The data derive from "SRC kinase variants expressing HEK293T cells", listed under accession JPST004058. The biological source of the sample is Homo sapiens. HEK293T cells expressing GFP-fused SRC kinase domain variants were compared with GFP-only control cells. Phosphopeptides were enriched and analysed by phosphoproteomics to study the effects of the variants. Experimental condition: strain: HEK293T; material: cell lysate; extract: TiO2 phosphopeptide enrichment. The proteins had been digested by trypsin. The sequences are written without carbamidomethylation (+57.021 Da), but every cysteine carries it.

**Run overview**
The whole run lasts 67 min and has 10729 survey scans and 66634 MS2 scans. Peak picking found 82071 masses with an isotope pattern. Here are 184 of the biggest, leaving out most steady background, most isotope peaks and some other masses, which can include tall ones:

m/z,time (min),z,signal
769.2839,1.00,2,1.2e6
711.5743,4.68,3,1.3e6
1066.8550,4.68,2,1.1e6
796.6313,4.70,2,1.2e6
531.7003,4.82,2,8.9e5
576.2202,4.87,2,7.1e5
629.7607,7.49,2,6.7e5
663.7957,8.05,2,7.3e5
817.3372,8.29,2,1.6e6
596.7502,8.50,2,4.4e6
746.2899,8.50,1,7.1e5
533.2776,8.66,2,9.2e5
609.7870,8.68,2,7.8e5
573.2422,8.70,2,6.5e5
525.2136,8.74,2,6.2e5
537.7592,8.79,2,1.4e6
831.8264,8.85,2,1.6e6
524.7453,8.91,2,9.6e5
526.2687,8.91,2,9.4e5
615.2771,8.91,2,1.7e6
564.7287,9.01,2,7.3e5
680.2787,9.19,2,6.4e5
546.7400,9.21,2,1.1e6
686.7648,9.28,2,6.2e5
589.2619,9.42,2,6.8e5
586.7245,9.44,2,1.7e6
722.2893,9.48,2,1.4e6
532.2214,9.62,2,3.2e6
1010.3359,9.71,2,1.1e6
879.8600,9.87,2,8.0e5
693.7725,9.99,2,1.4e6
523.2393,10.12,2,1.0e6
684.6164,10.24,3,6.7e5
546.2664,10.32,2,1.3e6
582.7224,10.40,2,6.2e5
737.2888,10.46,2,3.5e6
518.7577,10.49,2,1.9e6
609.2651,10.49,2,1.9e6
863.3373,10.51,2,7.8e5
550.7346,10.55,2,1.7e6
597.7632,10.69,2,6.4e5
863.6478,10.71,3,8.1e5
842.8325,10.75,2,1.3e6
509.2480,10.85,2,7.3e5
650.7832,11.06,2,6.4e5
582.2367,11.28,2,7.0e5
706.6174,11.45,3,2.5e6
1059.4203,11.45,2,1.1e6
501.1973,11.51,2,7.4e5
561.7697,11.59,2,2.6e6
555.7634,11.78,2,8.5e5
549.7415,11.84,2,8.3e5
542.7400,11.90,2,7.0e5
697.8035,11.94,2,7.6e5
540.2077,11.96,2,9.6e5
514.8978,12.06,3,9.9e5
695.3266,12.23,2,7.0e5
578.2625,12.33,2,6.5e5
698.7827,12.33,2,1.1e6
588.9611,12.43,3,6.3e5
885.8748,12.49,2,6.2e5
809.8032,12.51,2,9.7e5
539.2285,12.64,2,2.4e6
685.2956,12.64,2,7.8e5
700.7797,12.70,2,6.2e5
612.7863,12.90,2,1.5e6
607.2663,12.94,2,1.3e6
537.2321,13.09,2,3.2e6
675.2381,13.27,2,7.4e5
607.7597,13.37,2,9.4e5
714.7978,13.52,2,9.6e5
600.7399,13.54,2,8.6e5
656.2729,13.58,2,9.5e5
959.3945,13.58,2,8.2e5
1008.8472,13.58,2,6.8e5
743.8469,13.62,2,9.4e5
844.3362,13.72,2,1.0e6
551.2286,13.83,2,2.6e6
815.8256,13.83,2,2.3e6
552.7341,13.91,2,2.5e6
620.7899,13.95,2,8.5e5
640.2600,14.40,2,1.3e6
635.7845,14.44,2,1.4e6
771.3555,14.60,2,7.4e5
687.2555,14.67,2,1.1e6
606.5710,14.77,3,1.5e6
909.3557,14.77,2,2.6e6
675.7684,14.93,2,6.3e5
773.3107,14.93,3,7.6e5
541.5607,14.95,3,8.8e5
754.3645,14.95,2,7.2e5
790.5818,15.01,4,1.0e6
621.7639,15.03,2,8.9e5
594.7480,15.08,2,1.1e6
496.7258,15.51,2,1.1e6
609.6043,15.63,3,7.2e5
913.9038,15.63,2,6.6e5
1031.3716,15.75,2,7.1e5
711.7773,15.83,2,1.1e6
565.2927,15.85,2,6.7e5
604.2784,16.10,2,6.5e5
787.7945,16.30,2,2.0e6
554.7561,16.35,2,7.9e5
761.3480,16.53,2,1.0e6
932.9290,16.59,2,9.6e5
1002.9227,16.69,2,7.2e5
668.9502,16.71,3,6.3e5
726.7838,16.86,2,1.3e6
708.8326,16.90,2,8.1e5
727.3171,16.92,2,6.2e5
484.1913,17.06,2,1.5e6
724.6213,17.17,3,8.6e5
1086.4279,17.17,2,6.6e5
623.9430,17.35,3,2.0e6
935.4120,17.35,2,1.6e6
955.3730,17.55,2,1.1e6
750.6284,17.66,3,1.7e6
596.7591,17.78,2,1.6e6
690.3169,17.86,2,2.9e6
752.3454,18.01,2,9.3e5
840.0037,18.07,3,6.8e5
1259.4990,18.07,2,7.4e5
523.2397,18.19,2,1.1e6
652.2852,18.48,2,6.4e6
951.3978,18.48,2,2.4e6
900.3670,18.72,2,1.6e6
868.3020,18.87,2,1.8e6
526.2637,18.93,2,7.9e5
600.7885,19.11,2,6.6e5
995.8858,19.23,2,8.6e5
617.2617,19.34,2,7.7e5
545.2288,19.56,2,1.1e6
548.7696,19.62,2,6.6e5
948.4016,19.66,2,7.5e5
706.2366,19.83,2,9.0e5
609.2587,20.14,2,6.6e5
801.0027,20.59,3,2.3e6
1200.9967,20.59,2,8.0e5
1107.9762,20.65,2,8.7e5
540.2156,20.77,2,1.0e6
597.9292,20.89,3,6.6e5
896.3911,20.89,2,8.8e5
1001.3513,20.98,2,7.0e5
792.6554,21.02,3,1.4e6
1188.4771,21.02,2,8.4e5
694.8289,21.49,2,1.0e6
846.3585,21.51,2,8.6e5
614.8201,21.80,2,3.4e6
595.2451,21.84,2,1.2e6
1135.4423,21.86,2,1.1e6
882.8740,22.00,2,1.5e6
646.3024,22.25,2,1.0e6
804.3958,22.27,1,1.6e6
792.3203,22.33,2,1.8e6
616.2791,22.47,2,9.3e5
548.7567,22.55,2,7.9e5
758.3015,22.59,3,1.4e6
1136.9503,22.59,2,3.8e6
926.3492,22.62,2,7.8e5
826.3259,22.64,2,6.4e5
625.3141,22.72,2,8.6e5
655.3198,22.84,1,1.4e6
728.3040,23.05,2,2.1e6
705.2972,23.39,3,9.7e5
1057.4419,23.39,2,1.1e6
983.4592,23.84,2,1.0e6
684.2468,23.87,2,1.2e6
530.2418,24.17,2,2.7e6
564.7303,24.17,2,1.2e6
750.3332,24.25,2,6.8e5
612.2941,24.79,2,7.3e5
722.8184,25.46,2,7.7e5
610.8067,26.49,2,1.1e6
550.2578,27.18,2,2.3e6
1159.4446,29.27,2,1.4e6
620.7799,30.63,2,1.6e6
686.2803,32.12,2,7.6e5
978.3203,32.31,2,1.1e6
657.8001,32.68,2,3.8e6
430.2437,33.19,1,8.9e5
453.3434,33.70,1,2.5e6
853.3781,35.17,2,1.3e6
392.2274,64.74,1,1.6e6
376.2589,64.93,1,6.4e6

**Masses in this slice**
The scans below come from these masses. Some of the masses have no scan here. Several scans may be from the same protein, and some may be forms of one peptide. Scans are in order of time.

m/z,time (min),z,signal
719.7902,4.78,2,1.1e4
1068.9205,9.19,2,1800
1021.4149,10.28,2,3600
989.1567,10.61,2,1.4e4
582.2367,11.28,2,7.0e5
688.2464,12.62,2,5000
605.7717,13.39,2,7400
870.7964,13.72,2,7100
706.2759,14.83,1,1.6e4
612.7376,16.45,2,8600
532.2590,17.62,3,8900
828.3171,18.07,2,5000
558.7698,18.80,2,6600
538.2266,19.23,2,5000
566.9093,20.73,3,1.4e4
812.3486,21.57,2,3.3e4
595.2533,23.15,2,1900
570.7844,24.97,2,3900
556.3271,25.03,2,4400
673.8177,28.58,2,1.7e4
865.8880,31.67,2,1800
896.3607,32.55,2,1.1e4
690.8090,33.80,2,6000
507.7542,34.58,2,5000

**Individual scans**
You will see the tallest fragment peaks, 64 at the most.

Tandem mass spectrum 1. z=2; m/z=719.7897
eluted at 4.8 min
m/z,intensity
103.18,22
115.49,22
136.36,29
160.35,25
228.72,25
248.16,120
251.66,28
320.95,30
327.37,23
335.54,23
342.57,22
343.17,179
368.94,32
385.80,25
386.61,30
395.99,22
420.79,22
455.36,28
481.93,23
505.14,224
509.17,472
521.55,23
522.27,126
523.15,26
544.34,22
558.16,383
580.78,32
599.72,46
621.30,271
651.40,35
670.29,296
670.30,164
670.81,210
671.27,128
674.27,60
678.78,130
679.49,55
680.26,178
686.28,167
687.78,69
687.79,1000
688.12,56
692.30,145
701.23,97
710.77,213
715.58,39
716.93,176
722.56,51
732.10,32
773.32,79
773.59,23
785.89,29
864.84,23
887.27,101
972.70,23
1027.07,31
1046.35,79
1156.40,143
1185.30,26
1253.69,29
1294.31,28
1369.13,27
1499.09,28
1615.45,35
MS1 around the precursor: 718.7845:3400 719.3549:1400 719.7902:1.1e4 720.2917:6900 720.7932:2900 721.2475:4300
Match: ARDY[Phospho]DAM[Oxidation]GSQTK
Est. probability: 0.50
Other possibilities: ARDYDAM[Oxidation]GS[Phospho]QTK, probability 0.35
Protein: RuvB-like 2 (RUVBL2, Q9Y230)
Ion assignments for the leading candidate: 248.16 [y2], 343.17 [b3], 701.23 [b5], 1046.35 [b9-NH3], 687.79 [p-CH4SO^2], 710.77 [p-H2O^2]

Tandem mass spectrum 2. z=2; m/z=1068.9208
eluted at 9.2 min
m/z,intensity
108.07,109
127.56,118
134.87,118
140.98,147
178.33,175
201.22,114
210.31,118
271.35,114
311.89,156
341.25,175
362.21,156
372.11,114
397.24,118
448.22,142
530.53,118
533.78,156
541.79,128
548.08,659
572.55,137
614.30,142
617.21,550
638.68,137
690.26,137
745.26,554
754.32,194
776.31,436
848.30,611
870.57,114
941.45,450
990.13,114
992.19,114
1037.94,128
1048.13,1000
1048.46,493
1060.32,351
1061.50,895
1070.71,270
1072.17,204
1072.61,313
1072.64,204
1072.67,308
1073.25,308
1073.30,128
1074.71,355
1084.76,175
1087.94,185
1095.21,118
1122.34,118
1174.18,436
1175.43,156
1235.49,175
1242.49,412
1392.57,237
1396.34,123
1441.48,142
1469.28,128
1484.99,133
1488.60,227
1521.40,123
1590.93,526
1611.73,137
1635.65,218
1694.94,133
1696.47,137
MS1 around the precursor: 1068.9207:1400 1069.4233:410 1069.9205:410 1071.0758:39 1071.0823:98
Match: NEEEDQKEDEEDQNEEK
Est. probability: 0.60
Protein: High mobility group nucleosome-binding domain-containing protein 5 (HMGN5, P82970), if the peptide is right
Ion assignments: 1392.57 [y11], 1635.65 [y13], 617.21 [b5], 745.26 [b6]

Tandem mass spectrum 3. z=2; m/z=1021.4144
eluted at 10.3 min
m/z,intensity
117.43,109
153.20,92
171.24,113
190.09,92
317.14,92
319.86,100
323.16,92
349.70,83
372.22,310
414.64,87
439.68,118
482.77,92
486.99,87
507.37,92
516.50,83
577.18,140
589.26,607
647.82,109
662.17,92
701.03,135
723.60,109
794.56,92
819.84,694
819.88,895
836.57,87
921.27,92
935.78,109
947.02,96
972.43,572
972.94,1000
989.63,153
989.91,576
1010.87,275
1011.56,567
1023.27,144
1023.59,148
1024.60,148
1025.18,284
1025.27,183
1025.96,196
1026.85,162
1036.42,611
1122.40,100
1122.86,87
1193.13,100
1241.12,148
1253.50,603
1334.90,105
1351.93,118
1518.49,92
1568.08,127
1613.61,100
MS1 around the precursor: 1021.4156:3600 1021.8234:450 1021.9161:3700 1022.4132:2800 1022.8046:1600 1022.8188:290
Match: TESSPSEASQHSM[Oxidation]QS[Phospho]PQK
Est. probability: 0.35
Other possibilities: TESSPSEASQHS[Phospho]M[Oxidation]QSPQK, probability 0.20
Protein: Sex comb on midleg-like protein 2 (SCML2, Q9UQR0), if the peptide is right
Ion assignments for the leading candidate: 372.22 [y3], 1253.50 [y10], 589.26 [b6], 972.43 [p-H3PO4^2]

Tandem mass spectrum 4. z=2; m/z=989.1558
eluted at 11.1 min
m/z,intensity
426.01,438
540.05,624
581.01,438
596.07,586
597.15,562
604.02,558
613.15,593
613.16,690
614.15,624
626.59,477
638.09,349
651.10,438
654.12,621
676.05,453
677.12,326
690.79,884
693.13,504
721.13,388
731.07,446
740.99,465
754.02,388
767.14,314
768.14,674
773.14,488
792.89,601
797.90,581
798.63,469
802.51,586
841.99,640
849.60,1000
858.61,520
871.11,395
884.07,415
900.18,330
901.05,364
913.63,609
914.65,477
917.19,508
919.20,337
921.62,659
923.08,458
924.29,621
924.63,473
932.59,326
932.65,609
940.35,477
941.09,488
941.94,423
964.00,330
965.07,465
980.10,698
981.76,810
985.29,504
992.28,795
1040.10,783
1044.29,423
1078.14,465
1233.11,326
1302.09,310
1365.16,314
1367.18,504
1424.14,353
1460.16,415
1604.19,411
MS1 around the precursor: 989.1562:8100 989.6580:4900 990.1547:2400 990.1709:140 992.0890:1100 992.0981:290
Match: unidentified

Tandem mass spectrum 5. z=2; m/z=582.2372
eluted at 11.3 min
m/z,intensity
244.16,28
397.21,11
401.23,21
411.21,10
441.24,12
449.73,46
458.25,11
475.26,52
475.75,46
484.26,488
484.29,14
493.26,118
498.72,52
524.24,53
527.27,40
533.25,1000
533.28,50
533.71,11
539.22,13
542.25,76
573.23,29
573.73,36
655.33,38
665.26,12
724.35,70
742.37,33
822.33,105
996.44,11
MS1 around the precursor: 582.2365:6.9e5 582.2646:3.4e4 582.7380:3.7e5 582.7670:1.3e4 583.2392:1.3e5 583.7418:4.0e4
Match: unassigned

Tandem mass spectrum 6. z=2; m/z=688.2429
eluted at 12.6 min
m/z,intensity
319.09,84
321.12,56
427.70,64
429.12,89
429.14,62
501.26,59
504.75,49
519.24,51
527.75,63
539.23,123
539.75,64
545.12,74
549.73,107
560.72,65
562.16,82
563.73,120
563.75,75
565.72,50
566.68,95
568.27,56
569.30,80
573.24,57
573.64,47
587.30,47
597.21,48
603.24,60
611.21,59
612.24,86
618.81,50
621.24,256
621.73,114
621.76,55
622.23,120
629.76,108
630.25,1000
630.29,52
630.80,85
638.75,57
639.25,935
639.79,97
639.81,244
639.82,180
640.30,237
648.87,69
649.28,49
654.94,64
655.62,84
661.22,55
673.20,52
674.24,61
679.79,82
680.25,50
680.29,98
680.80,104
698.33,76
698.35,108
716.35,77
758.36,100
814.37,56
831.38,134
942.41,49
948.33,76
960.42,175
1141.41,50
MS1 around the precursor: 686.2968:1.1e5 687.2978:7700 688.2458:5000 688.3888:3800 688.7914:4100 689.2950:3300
Match: ESLKEEDES[Phospho]DD
Est. probability: 0.99
Protein: Proteasome subunit alpha type-3 (PSMA3, P25788)
Ion assignments: 545.12 [y4], 587.30 [b5], 716.35 [b6], 831.38 [b7], 960.42 [b8], 621.73 [b10^2], 562.16 [y5-H3PO4], 948.33 [y8-H3PO4], 1141.41 [y9-H2O], 569.30 [b5-H2O], 698.33 [b6-H2O], 942.41 [b8-H2O], 639.25 [p-H3PO4^2], 622.23 [b10^2 isotope]

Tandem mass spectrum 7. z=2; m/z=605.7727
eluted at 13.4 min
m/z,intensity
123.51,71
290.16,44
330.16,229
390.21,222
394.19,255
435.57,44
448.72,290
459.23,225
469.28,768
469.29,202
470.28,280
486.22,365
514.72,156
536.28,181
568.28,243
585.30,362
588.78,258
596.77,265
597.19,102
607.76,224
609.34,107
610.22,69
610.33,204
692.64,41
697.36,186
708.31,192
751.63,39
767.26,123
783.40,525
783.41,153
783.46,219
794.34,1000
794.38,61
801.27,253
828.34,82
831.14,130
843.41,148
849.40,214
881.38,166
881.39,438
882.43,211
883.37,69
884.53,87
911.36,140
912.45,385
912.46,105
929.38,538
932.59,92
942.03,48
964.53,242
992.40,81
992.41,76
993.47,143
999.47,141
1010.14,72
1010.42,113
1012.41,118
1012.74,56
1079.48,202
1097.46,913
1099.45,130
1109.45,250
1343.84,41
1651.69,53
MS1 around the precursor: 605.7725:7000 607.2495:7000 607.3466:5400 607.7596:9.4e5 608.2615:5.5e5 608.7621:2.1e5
Match: LSESSAS[Phospho]PQPK
Est. probability: 0.95
Protein: MSL complex subunit 3 (MSL3, Q8N5Y2)
Ion assignments: 469.28 [y4], 794.34 [y7], 881.38 [y8], 1010.42 [y9], 1097.46 [y10], 330.16 [b3], 609.34 [y6-H3PO4], 783.40 [y8-H3PO4], 912.45 [y9-H3PO4], 992.41 [y9-H2O], 999.47 [y10-H3PO4], 486.22 [b5-H2O], 596.77 [p-H2O^2]

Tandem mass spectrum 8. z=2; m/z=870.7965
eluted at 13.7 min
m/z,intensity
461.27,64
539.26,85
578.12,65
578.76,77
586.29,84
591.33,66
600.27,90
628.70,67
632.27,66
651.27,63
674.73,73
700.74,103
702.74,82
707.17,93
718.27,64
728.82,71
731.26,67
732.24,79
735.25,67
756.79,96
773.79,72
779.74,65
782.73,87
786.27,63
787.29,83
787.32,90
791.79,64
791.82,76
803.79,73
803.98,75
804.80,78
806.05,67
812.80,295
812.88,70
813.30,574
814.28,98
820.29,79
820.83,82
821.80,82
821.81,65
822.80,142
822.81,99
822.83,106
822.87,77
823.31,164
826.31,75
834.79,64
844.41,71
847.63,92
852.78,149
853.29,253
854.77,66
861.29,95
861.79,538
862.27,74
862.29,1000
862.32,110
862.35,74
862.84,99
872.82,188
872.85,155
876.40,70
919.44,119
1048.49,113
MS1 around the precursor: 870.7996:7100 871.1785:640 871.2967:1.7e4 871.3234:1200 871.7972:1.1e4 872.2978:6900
Match: unknown

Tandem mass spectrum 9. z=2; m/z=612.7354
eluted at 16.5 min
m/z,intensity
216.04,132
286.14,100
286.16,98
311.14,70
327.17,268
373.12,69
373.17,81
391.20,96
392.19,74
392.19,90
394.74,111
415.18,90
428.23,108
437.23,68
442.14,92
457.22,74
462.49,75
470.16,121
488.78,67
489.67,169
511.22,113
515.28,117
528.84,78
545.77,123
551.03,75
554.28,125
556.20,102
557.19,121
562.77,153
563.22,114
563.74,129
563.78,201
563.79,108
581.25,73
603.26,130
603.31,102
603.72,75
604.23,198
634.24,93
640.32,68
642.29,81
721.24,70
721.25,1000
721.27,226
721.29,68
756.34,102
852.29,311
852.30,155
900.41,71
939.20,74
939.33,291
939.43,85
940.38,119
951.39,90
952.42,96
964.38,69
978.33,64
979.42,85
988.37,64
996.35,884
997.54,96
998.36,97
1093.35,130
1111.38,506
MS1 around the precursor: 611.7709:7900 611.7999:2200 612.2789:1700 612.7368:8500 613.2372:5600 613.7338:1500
Match: LDGSMSY[Phospho]SER
Est. probability: 0.99
Protein: Lymphoid-specific helicase (HELLS, Q9NRZ9)
Ion assignments: 391.20 [y3], 721.25 [y5], 852.29 [y6], 939.33 [y7], 470.16 [y7^2], 996.35 [y8], 1111.38 [y9], 556.20 [y9^2], 286.14 [b3], 373.17 [b4], 978.33 [y8-H2O], 489.67 [y8-H2O^2], 1093.35 [y9-H2O], 563.74 [p-H3PO4^2], 603.72 [p-H2O^2], 604.23 [p-NH3^2], 216.04 [immonium Y(ph)]

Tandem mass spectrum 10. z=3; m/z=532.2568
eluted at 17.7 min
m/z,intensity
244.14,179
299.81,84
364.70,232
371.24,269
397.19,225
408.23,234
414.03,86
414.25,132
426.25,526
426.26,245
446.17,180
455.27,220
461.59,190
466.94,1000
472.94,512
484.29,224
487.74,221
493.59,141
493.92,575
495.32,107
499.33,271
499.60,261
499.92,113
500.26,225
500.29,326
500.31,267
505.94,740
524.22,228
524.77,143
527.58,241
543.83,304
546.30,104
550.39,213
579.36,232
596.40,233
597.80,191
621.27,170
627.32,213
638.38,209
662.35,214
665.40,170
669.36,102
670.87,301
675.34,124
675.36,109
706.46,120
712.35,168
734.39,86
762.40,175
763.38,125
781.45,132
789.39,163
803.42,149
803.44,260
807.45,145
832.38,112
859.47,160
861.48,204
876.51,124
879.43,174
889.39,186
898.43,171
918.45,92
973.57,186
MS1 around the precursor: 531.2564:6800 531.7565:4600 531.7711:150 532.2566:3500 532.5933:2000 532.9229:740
Match: RSS[Phospho]LPPNS[Phospho]PKPVR
Est. probability: 0.70
Other possibilities: RS[Phospho]SLPPNS[Phospho]PKPVR, probability 0.30
Protein: C-myc promoter-binding protein (DENND4A, Q7Z401)
Ion assignments for the leading candidate: 371.24 [y3], 499.33 [y4], 763.38 [y6], 487.74 [y8^2], 244.14 [b2], 524.22 [b4], 621.27 [b5], 579.36 [y5-NH3], 665.40 [y6-H3PO4], 876.51 [y8-H3PO4], 543.83 [y10-H3PO4^2], 627.32 [y11-H3PO4^2], 426.25 [b4-H3PO4], 734.39 [b7-H3PO4], 499.60 [p-H3PO4^3]

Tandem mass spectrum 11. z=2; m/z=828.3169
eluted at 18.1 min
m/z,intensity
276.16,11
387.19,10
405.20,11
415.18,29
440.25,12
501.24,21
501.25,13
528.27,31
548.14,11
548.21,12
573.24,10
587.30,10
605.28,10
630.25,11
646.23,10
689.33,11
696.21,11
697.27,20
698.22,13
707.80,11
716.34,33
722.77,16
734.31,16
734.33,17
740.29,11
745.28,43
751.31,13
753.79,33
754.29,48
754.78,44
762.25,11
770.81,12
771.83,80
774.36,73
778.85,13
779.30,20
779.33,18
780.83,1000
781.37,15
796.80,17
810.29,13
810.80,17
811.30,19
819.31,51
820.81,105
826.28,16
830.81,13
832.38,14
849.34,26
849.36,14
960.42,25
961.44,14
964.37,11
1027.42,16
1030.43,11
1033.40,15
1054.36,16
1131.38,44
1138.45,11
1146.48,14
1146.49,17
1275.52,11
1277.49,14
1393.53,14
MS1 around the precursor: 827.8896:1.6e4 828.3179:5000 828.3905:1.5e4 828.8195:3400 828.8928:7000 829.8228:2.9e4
Compared with scan 6, this peptide measures about 280.15 Da heavier. Shared peaks include scan 6's b5, b6 and b8.
Match: ESLKEEDESDDDNM
Est. probability: 0.90
Protein: Proteasome subunit alpha type-3 (PSMA3, P25788)
Ion assignments: 696.21 [y6], 587.30 [b5], 716.34 [b6], 960.42 [b8], 1277.49 [b11], 753.79 [b13^2], 754.78 [y13-H2O^2], 440.25 [b4-H2O], 1030.43 [b9-NH3], 630.25 [b11-H2O^2], 745.28 [b13-NH3^2], 819.31 [p-H2O^2], 754.29 [b13^2 isotope]

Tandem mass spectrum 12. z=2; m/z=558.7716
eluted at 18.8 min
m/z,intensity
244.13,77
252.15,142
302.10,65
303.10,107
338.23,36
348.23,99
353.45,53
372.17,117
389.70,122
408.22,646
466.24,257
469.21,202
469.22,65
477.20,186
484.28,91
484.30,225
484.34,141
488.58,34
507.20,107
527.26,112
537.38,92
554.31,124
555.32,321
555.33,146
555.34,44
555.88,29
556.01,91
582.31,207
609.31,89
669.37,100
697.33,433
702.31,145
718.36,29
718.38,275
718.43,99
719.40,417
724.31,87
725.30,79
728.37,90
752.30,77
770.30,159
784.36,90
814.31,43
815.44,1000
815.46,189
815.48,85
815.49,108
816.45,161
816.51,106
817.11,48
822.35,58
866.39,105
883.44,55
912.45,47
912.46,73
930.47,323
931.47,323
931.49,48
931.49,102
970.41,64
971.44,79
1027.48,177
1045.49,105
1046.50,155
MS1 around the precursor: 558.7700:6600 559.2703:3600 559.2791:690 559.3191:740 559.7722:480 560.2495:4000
Match: ADDPYAHLSK
Est. probability: 0.99
Protein: ATP-binding cassette sub-family F member 1 (ABCF1, Q8NE71)
Ion assignments: 484.28 [y4], 555.32 [y5], 718.38 [y6], 815.44 [y7], 408.22 [y7^2], 930.47 [y8], 1045.49 [y9], 302.10 [b3], 770.30 [b7], 970.41 [b9], 912.45 [y8-H2O], 1027.48 [y9-H2O], 752.30 [b7-H2O], 372.17 [int(YAH)], 469.22 [int(PYAH)], 931.47 [y8 isotope]

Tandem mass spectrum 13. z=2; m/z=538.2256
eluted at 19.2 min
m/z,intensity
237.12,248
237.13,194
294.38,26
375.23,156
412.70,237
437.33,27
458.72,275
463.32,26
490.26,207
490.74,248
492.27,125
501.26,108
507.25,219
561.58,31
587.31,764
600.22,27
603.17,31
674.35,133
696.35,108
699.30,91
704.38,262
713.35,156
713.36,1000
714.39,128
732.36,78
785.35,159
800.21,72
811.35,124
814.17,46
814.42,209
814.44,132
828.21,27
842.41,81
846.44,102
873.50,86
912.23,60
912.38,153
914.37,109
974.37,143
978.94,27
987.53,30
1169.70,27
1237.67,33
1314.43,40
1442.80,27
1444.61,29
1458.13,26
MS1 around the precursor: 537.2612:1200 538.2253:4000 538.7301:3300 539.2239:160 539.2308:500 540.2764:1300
Match: YT[Phospho]GSPDSLR
Est. probability: 0.55
Other possibilities: YTGS[Phospho]PDSLR, probability 0.40
Protein: Plexin-A4 (PLXNA4, Q9HCM2) (or a close relative)
Ion assignments for the leading candidate: 375.23 [y3], 490.26 [y4], 587.31 [y5], 674.35 [y6], 912.38 [y8], 237.12 [y4-NH3^2], 713.36 [y7-H2O]

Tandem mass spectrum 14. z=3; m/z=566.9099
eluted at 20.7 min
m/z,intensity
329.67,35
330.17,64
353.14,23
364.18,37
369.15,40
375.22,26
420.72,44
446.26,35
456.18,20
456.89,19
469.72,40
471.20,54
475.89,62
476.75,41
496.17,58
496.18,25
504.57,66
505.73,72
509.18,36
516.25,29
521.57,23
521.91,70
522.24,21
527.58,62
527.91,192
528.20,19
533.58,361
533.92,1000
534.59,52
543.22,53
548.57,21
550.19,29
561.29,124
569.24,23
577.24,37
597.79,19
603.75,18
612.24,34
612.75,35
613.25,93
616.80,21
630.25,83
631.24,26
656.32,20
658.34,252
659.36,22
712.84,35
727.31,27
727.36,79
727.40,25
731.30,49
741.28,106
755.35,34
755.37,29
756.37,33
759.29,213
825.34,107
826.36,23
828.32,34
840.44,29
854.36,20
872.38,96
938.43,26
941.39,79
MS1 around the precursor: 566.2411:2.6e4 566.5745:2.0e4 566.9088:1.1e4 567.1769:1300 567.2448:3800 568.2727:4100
Match: unassigned

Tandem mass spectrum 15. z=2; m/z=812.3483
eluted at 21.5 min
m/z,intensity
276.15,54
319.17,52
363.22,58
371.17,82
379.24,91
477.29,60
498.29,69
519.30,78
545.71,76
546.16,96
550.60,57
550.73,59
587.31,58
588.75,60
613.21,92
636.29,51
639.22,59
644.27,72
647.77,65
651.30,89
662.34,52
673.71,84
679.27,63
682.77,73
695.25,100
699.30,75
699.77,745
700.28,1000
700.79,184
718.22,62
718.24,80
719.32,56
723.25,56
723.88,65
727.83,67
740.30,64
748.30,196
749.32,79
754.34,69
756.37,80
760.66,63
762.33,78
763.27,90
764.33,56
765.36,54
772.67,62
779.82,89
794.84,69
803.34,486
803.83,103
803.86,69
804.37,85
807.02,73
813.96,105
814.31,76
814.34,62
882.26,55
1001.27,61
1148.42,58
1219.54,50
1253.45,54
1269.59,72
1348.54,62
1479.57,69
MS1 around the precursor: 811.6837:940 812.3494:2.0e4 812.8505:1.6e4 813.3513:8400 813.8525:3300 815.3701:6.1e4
Match: KPHIY[Phospho]Y[Phospho]GSLEEK
Est. probability: 0.70
Other possibilities: KPHIY[Phospho]YGS[Phospho]LEEK, probability 0.25
Protein: U4/U6 small nuclear ribonucleoprotein Prp4 (PRPF4, O43172)
Ion assignments for the leading candidate: 276.15 [y2], 662.34 [y6], 699.77 [y10^2], 748.30 [y11^2], 363.22 [b3], 719.32 [b5], 1348.54 [b10], 587.31 [y5-H2O], 803.34 [p-H2O^2], 803.83 [p-NH3^2], 700.28 [y10^2 isotope]

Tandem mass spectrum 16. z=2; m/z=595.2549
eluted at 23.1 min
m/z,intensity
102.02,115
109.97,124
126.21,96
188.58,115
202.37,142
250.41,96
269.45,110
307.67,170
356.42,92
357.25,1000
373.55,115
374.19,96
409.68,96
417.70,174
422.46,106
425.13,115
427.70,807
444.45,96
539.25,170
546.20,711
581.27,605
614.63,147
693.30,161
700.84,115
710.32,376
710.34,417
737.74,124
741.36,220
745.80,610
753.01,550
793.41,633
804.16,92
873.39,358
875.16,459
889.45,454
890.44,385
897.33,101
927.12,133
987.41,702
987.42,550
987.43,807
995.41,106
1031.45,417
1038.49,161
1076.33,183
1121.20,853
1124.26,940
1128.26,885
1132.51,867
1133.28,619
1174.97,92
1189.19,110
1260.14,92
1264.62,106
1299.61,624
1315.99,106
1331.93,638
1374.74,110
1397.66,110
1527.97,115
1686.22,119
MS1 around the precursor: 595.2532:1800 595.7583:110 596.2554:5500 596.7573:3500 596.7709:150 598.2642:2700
Match: AMNYEGS[Phospho]PIK
Est. probability: 0.99
Protein: Nucleophosmin (NPM1, P06748)
Ion assignments: 357.25 [y3], 581.27 [y5], 710.32 [y6], 873.39 [y7], 987.41 [y8], 693.30 [y6-NH3], 889.45 [y8-H3PO4]

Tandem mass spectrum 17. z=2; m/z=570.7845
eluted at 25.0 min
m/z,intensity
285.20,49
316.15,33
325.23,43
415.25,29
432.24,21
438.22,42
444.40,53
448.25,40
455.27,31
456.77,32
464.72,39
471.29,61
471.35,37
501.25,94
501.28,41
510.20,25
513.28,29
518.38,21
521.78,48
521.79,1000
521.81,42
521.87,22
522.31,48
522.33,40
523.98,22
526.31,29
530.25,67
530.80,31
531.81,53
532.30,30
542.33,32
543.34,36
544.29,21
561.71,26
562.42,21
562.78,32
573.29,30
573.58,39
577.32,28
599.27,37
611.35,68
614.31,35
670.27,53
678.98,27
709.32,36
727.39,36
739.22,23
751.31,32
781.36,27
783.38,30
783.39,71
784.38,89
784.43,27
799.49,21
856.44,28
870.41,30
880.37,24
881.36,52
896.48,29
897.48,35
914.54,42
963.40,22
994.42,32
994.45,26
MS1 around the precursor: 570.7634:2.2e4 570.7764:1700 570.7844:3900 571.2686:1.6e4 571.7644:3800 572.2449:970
Match: RQFS[Phospho]APNLK
Est. probability: 0.75
Protein: Isoform 3 of Kinesin-like protein KIF1B (KIF1B, O60333-3), if the peptide is right
Ion assignments: 471.29 [y4], 542.33 [y5], 709.32 [y6], 432.24 [b3], 670.27 [b5], 881.36 [b7], 994.45 [b8], 611.35 [y6-H3PO4], 501.25 [b4-H3PO4], 783.39 [b7-H3PO4], 896.48 [b8-H3PO4], 521.79 [p-H3PO4^2]

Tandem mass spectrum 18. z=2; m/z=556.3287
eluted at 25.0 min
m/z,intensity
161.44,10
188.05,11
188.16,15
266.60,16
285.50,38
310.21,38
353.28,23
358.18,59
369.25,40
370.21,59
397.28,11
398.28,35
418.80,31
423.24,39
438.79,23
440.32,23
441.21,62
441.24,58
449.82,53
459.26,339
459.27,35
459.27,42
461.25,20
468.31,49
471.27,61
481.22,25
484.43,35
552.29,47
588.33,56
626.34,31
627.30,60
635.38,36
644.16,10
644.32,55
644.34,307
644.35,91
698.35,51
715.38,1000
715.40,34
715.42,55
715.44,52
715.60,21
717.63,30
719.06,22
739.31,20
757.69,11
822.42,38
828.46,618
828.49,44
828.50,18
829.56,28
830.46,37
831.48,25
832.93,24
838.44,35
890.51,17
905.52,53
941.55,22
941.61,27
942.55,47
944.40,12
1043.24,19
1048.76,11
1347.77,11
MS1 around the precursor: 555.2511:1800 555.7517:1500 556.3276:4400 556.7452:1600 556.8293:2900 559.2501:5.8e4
Match: AVLIAGQPGTGK
Est. probability: 0.90
Protein: RuvB-like 2 (RUVBL2, Q9Y230)
Ion assignments: 459.26 [y5], 644.34 [y7], 715.38 [y8], 828.46 [y9], 941.55 [y10], 471.27 [y10^2], 397.28 [b4], 468.31 [b5], 441.24 [y5-H2O], 626.34 [y7-H2O], 627.30 [y7-NH3], 698.35 [y8-NH3], 635.38 [b7-H2O], 890.51 [b10-H2O], 440.32 [a5], 370.21 [int(IAGQ)]

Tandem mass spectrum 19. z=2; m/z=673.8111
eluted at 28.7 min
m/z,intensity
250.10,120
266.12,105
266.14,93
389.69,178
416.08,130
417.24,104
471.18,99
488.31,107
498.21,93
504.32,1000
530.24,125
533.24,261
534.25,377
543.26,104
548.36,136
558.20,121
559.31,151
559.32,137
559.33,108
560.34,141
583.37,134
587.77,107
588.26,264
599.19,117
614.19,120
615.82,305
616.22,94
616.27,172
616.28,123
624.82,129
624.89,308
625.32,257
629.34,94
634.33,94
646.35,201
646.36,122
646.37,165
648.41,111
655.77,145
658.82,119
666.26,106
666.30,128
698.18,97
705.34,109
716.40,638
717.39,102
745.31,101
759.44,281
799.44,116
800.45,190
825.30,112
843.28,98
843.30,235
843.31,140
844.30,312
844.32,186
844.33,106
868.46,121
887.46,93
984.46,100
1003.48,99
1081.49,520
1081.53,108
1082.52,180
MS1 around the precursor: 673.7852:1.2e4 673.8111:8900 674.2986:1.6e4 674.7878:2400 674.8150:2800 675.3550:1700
Match: HQPST[Phospho]PDPFLK
Est. probability: 0.60
Other possibilities: HQPS[Phospho]TPDPFLK, probability 0.35
Protein: Histone-lysine N-methyltransferase 2D (KMT2D, O14686)
Ion assignments for the leading candidate: 504.32 [y4], 716.40 [y6], 984.46 [y8], 1081.49 [y9], 266.12 [b2], 843.30 [b7], 799.44 [y7-H3PO4], 533.24 [b5-H3PO4], 614.19 [b5-NH3], 745.31 [b7-H3PO4], 825.30 [b7-H2O], 624.82 [p-H3PO4^2]

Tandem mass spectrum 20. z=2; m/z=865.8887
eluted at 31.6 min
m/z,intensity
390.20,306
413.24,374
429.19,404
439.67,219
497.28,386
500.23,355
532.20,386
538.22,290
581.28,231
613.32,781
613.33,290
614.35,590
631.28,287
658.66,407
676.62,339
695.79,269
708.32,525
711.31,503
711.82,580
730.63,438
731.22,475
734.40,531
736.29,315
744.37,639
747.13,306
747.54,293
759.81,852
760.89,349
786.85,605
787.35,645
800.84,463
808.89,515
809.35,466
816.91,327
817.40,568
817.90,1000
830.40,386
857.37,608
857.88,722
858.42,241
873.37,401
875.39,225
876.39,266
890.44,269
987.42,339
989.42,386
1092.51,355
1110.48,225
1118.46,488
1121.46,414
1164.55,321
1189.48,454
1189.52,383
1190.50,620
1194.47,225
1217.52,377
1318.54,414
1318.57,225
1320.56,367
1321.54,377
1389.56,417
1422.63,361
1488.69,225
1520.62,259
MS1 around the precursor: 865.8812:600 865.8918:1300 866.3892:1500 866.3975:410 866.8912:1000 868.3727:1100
Match: IVEAEAMNY[Phospho]EGSPIK
Est. probability: 0.95
Protein: Nucleophosmin (NPM1, P06748)
Ion assignments: 873.37 [y7], 987.42 [y8], 1118.46 [y9], 1189.48 [y10], 1318.54 [y11], 1389.56 [y12], 759.81 [y13^2], 809.35 [y14^2], 413.24 [b4], 613.32 [b6], 744.37 [b7], 858.42 [b8], 800.84 [y14-NH3^2], 816.91 [p-H3PO4^2], 857.37 [p-NH3^2]

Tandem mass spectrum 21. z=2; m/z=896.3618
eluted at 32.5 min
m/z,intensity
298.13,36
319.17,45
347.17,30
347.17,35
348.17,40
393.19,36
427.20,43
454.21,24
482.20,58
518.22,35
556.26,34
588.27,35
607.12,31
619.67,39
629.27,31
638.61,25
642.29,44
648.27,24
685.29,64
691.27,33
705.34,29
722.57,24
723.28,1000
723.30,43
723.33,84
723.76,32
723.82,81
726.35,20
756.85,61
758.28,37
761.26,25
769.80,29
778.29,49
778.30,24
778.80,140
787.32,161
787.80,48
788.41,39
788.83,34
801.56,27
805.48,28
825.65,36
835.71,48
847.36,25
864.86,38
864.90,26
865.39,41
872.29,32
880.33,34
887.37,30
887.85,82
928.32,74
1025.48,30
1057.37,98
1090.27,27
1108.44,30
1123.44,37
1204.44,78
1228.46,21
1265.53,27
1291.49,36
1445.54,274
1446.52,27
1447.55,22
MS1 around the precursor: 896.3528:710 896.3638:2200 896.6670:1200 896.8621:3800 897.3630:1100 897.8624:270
Match: FAQPGSFEY[Phospho]EYAM[Oxidation]R
Est. probability: 0.99
Protein: Non-POU domain-containing octamer-binding protein (NONO, Q15233)
Ion assignments: 393.19 [y3], 556.26 [y4], 685.29 [y5], 928.32 [y6], 1057.37 [y7], 1204.44 [y8], 1291.49 [y9], 1445.54 [y11], 723.28 [y11^2], 787.32 [y12^2], 347.17 [b3], 588.27 [b6], 778.30 [y12-H2O^2], 778.80 [y12-NH3^2], 427.20 [b4-NH3], 319.17 [a3], 847.36 [p-H3PO4^2], 887.37 [p-H2O^2], 887.85 [p-NH3^2], 518.22 [int(PGSFE)], 761.26 [int(PGSFEY[Phospho])]

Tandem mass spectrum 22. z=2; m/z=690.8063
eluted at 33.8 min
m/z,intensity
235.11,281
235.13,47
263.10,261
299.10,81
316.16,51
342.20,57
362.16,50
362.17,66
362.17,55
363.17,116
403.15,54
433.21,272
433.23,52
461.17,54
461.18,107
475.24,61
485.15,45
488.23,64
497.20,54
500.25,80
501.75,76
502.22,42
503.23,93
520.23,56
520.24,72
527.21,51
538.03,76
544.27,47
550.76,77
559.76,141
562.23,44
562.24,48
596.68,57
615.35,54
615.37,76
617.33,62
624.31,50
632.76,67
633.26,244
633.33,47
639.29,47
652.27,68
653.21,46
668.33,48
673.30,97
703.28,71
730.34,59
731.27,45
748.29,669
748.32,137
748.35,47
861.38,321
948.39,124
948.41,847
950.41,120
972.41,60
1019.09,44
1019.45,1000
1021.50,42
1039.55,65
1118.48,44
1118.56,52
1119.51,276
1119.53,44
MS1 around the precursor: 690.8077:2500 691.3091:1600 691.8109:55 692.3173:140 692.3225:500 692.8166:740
Match: DFVASIDATY[Phospho]AK
Est. probability: 0.99
Protein: DNA replication licensing factor MCM3 (MCM3, P25205)
Ion assignments: 461.18 [y3], 562.23 [y4], 633.26 [y5], 748.29 [y6], 861.38 [y7], 948.41 [y8], 1019.45 [y9], 559.76 [y10^2], 263.10 [b2], 362.17 [b3], 433.21 [b4], 520.24 [b5], 633.33 [b6], 748.35 [b7], 731.27 [y6-NH3], 550.76 [y10-H2O^2], 502.22 [b5-H2O], 730.34 [b7-H2O], 235.11 [a2]

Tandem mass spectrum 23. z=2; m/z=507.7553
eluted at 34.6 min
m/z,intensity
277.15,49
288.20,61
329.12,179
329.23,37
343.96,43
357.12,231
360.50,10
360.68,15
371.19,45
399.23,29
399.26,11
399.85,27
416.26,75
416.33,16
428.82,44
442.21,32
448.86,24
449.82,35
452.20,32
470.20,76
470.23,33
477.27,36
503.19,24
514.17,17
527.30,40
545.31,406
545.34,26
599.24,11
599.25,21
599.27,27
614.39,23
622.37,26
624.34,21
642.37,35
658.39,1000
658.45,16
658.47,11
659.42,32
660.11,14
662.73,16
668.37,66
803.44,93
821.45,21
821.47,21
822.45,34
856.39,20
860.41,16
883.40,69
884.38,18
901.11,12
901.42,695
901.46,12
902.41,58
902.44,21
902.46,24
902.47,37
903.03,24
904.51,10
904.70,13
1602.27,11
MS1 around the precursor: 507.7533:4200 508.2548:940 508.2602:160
Match: LY[Phospho]LEQLR
Est. probability: 0.99
Protein: U3 small nucleolar RNA-interacting protein 2 (RRP9, O43818)
Ion assignments: 288.20 [y2], 416.26 [y3], 545.31 [y4], 658.39 [y5], 901.42 [y6], 357.12 [b2], 470.20 [b3], 599.25 [b4], 399.23 [y3-NH3], 527.30 [y4-H2O], 883.40 [y6-H2O], 884.38 [y6-NH3], 452.20 [b3-H2O], 329.12 [a2], 442.21 [a3], 371.19 [int(LEQ)]

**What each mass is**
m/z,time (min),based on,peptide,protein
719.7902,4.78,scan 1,ARDY[Phospho]DAM[Oxidation]GSQTK (site uncertain),RUVBL2
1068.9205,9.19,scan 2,NEEEDQKEDEEDQNEEK (uncertain),"HMGN5, if the peptide is right"
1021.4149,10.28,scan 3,TESSPSEASQHSM[Oxidation]QS[Phospho]PQK (only a guess),"SCML2, if the peptide is right"
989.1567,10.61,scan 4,no label,-
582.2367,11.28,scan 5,no label,-
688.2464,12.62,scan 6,ESLKEEDES[Phospho]DD,PSMA3
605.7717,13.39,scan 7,LSESSAS[Phospho]PQPK,MSL3
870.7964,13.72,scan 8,no label,-
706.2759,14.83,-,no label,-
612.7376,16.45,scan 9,LDGSMSY[Phospho]SER,HELLS
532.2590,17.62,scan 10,RSS[Phospho]LPPNS[Phospho]PKPVR (site uncertain),DENND4A
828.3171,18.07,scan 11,ESLKEEDESDDDNM,PSMA3
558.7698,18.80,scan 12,ADDPYAHLSK,ABCF1
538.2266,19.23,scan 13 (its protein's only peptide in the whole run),YT[Phospho]GSPDSLR (site uncertain),PLXNA4 (or a close relative) (rests on one peptide)
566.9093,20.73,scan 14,no label,-
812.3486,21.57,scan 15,KPHIY[Phospho]Y[Phospho]GSLEEK (site uncertain),PRPF4
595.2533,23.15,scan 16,AMNYEGS[Phospho]PIK,NPM1
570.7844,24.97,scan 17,RQFS[Phospho]APNLK (uncertain),"KIF1B, if the peptide is right"
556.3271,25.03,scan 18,AVLIAGQPGTGK,RUVBL2
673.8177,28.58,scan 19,HQPST[Phospho]PDPFLK (site uncertain),KMT2D
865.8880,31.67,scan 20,IVEAEAMNY[Phospho]EGSPIK,NPM1
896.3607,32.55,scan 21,FAQPGSFEY[Phospho]EYAM[Oxidation]R,NONO
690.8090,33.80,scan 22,DFVASIDATY[Phospho]AK,MCM3
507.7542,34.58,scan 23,LY[Phospho]LEQLR,RRP9

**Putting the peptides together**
- Scans 1 and 18: 2 peptides of RuvB-like 2 (RUVBL2, Q9Y230). These scans cover residues 72-83 and 212-223 of its 463 residues.
- Scans 6 and 11: 2 peptides of Proteasome subunit alpha type-3 (PSMA3, P25788). These scans cover residues 242-255 of its 255 residues.
- Scans 16 and 20: 2 peptides of Nucleophosmin (NPM1, P06748). These scans cover residues 59-73 of its 294 residues.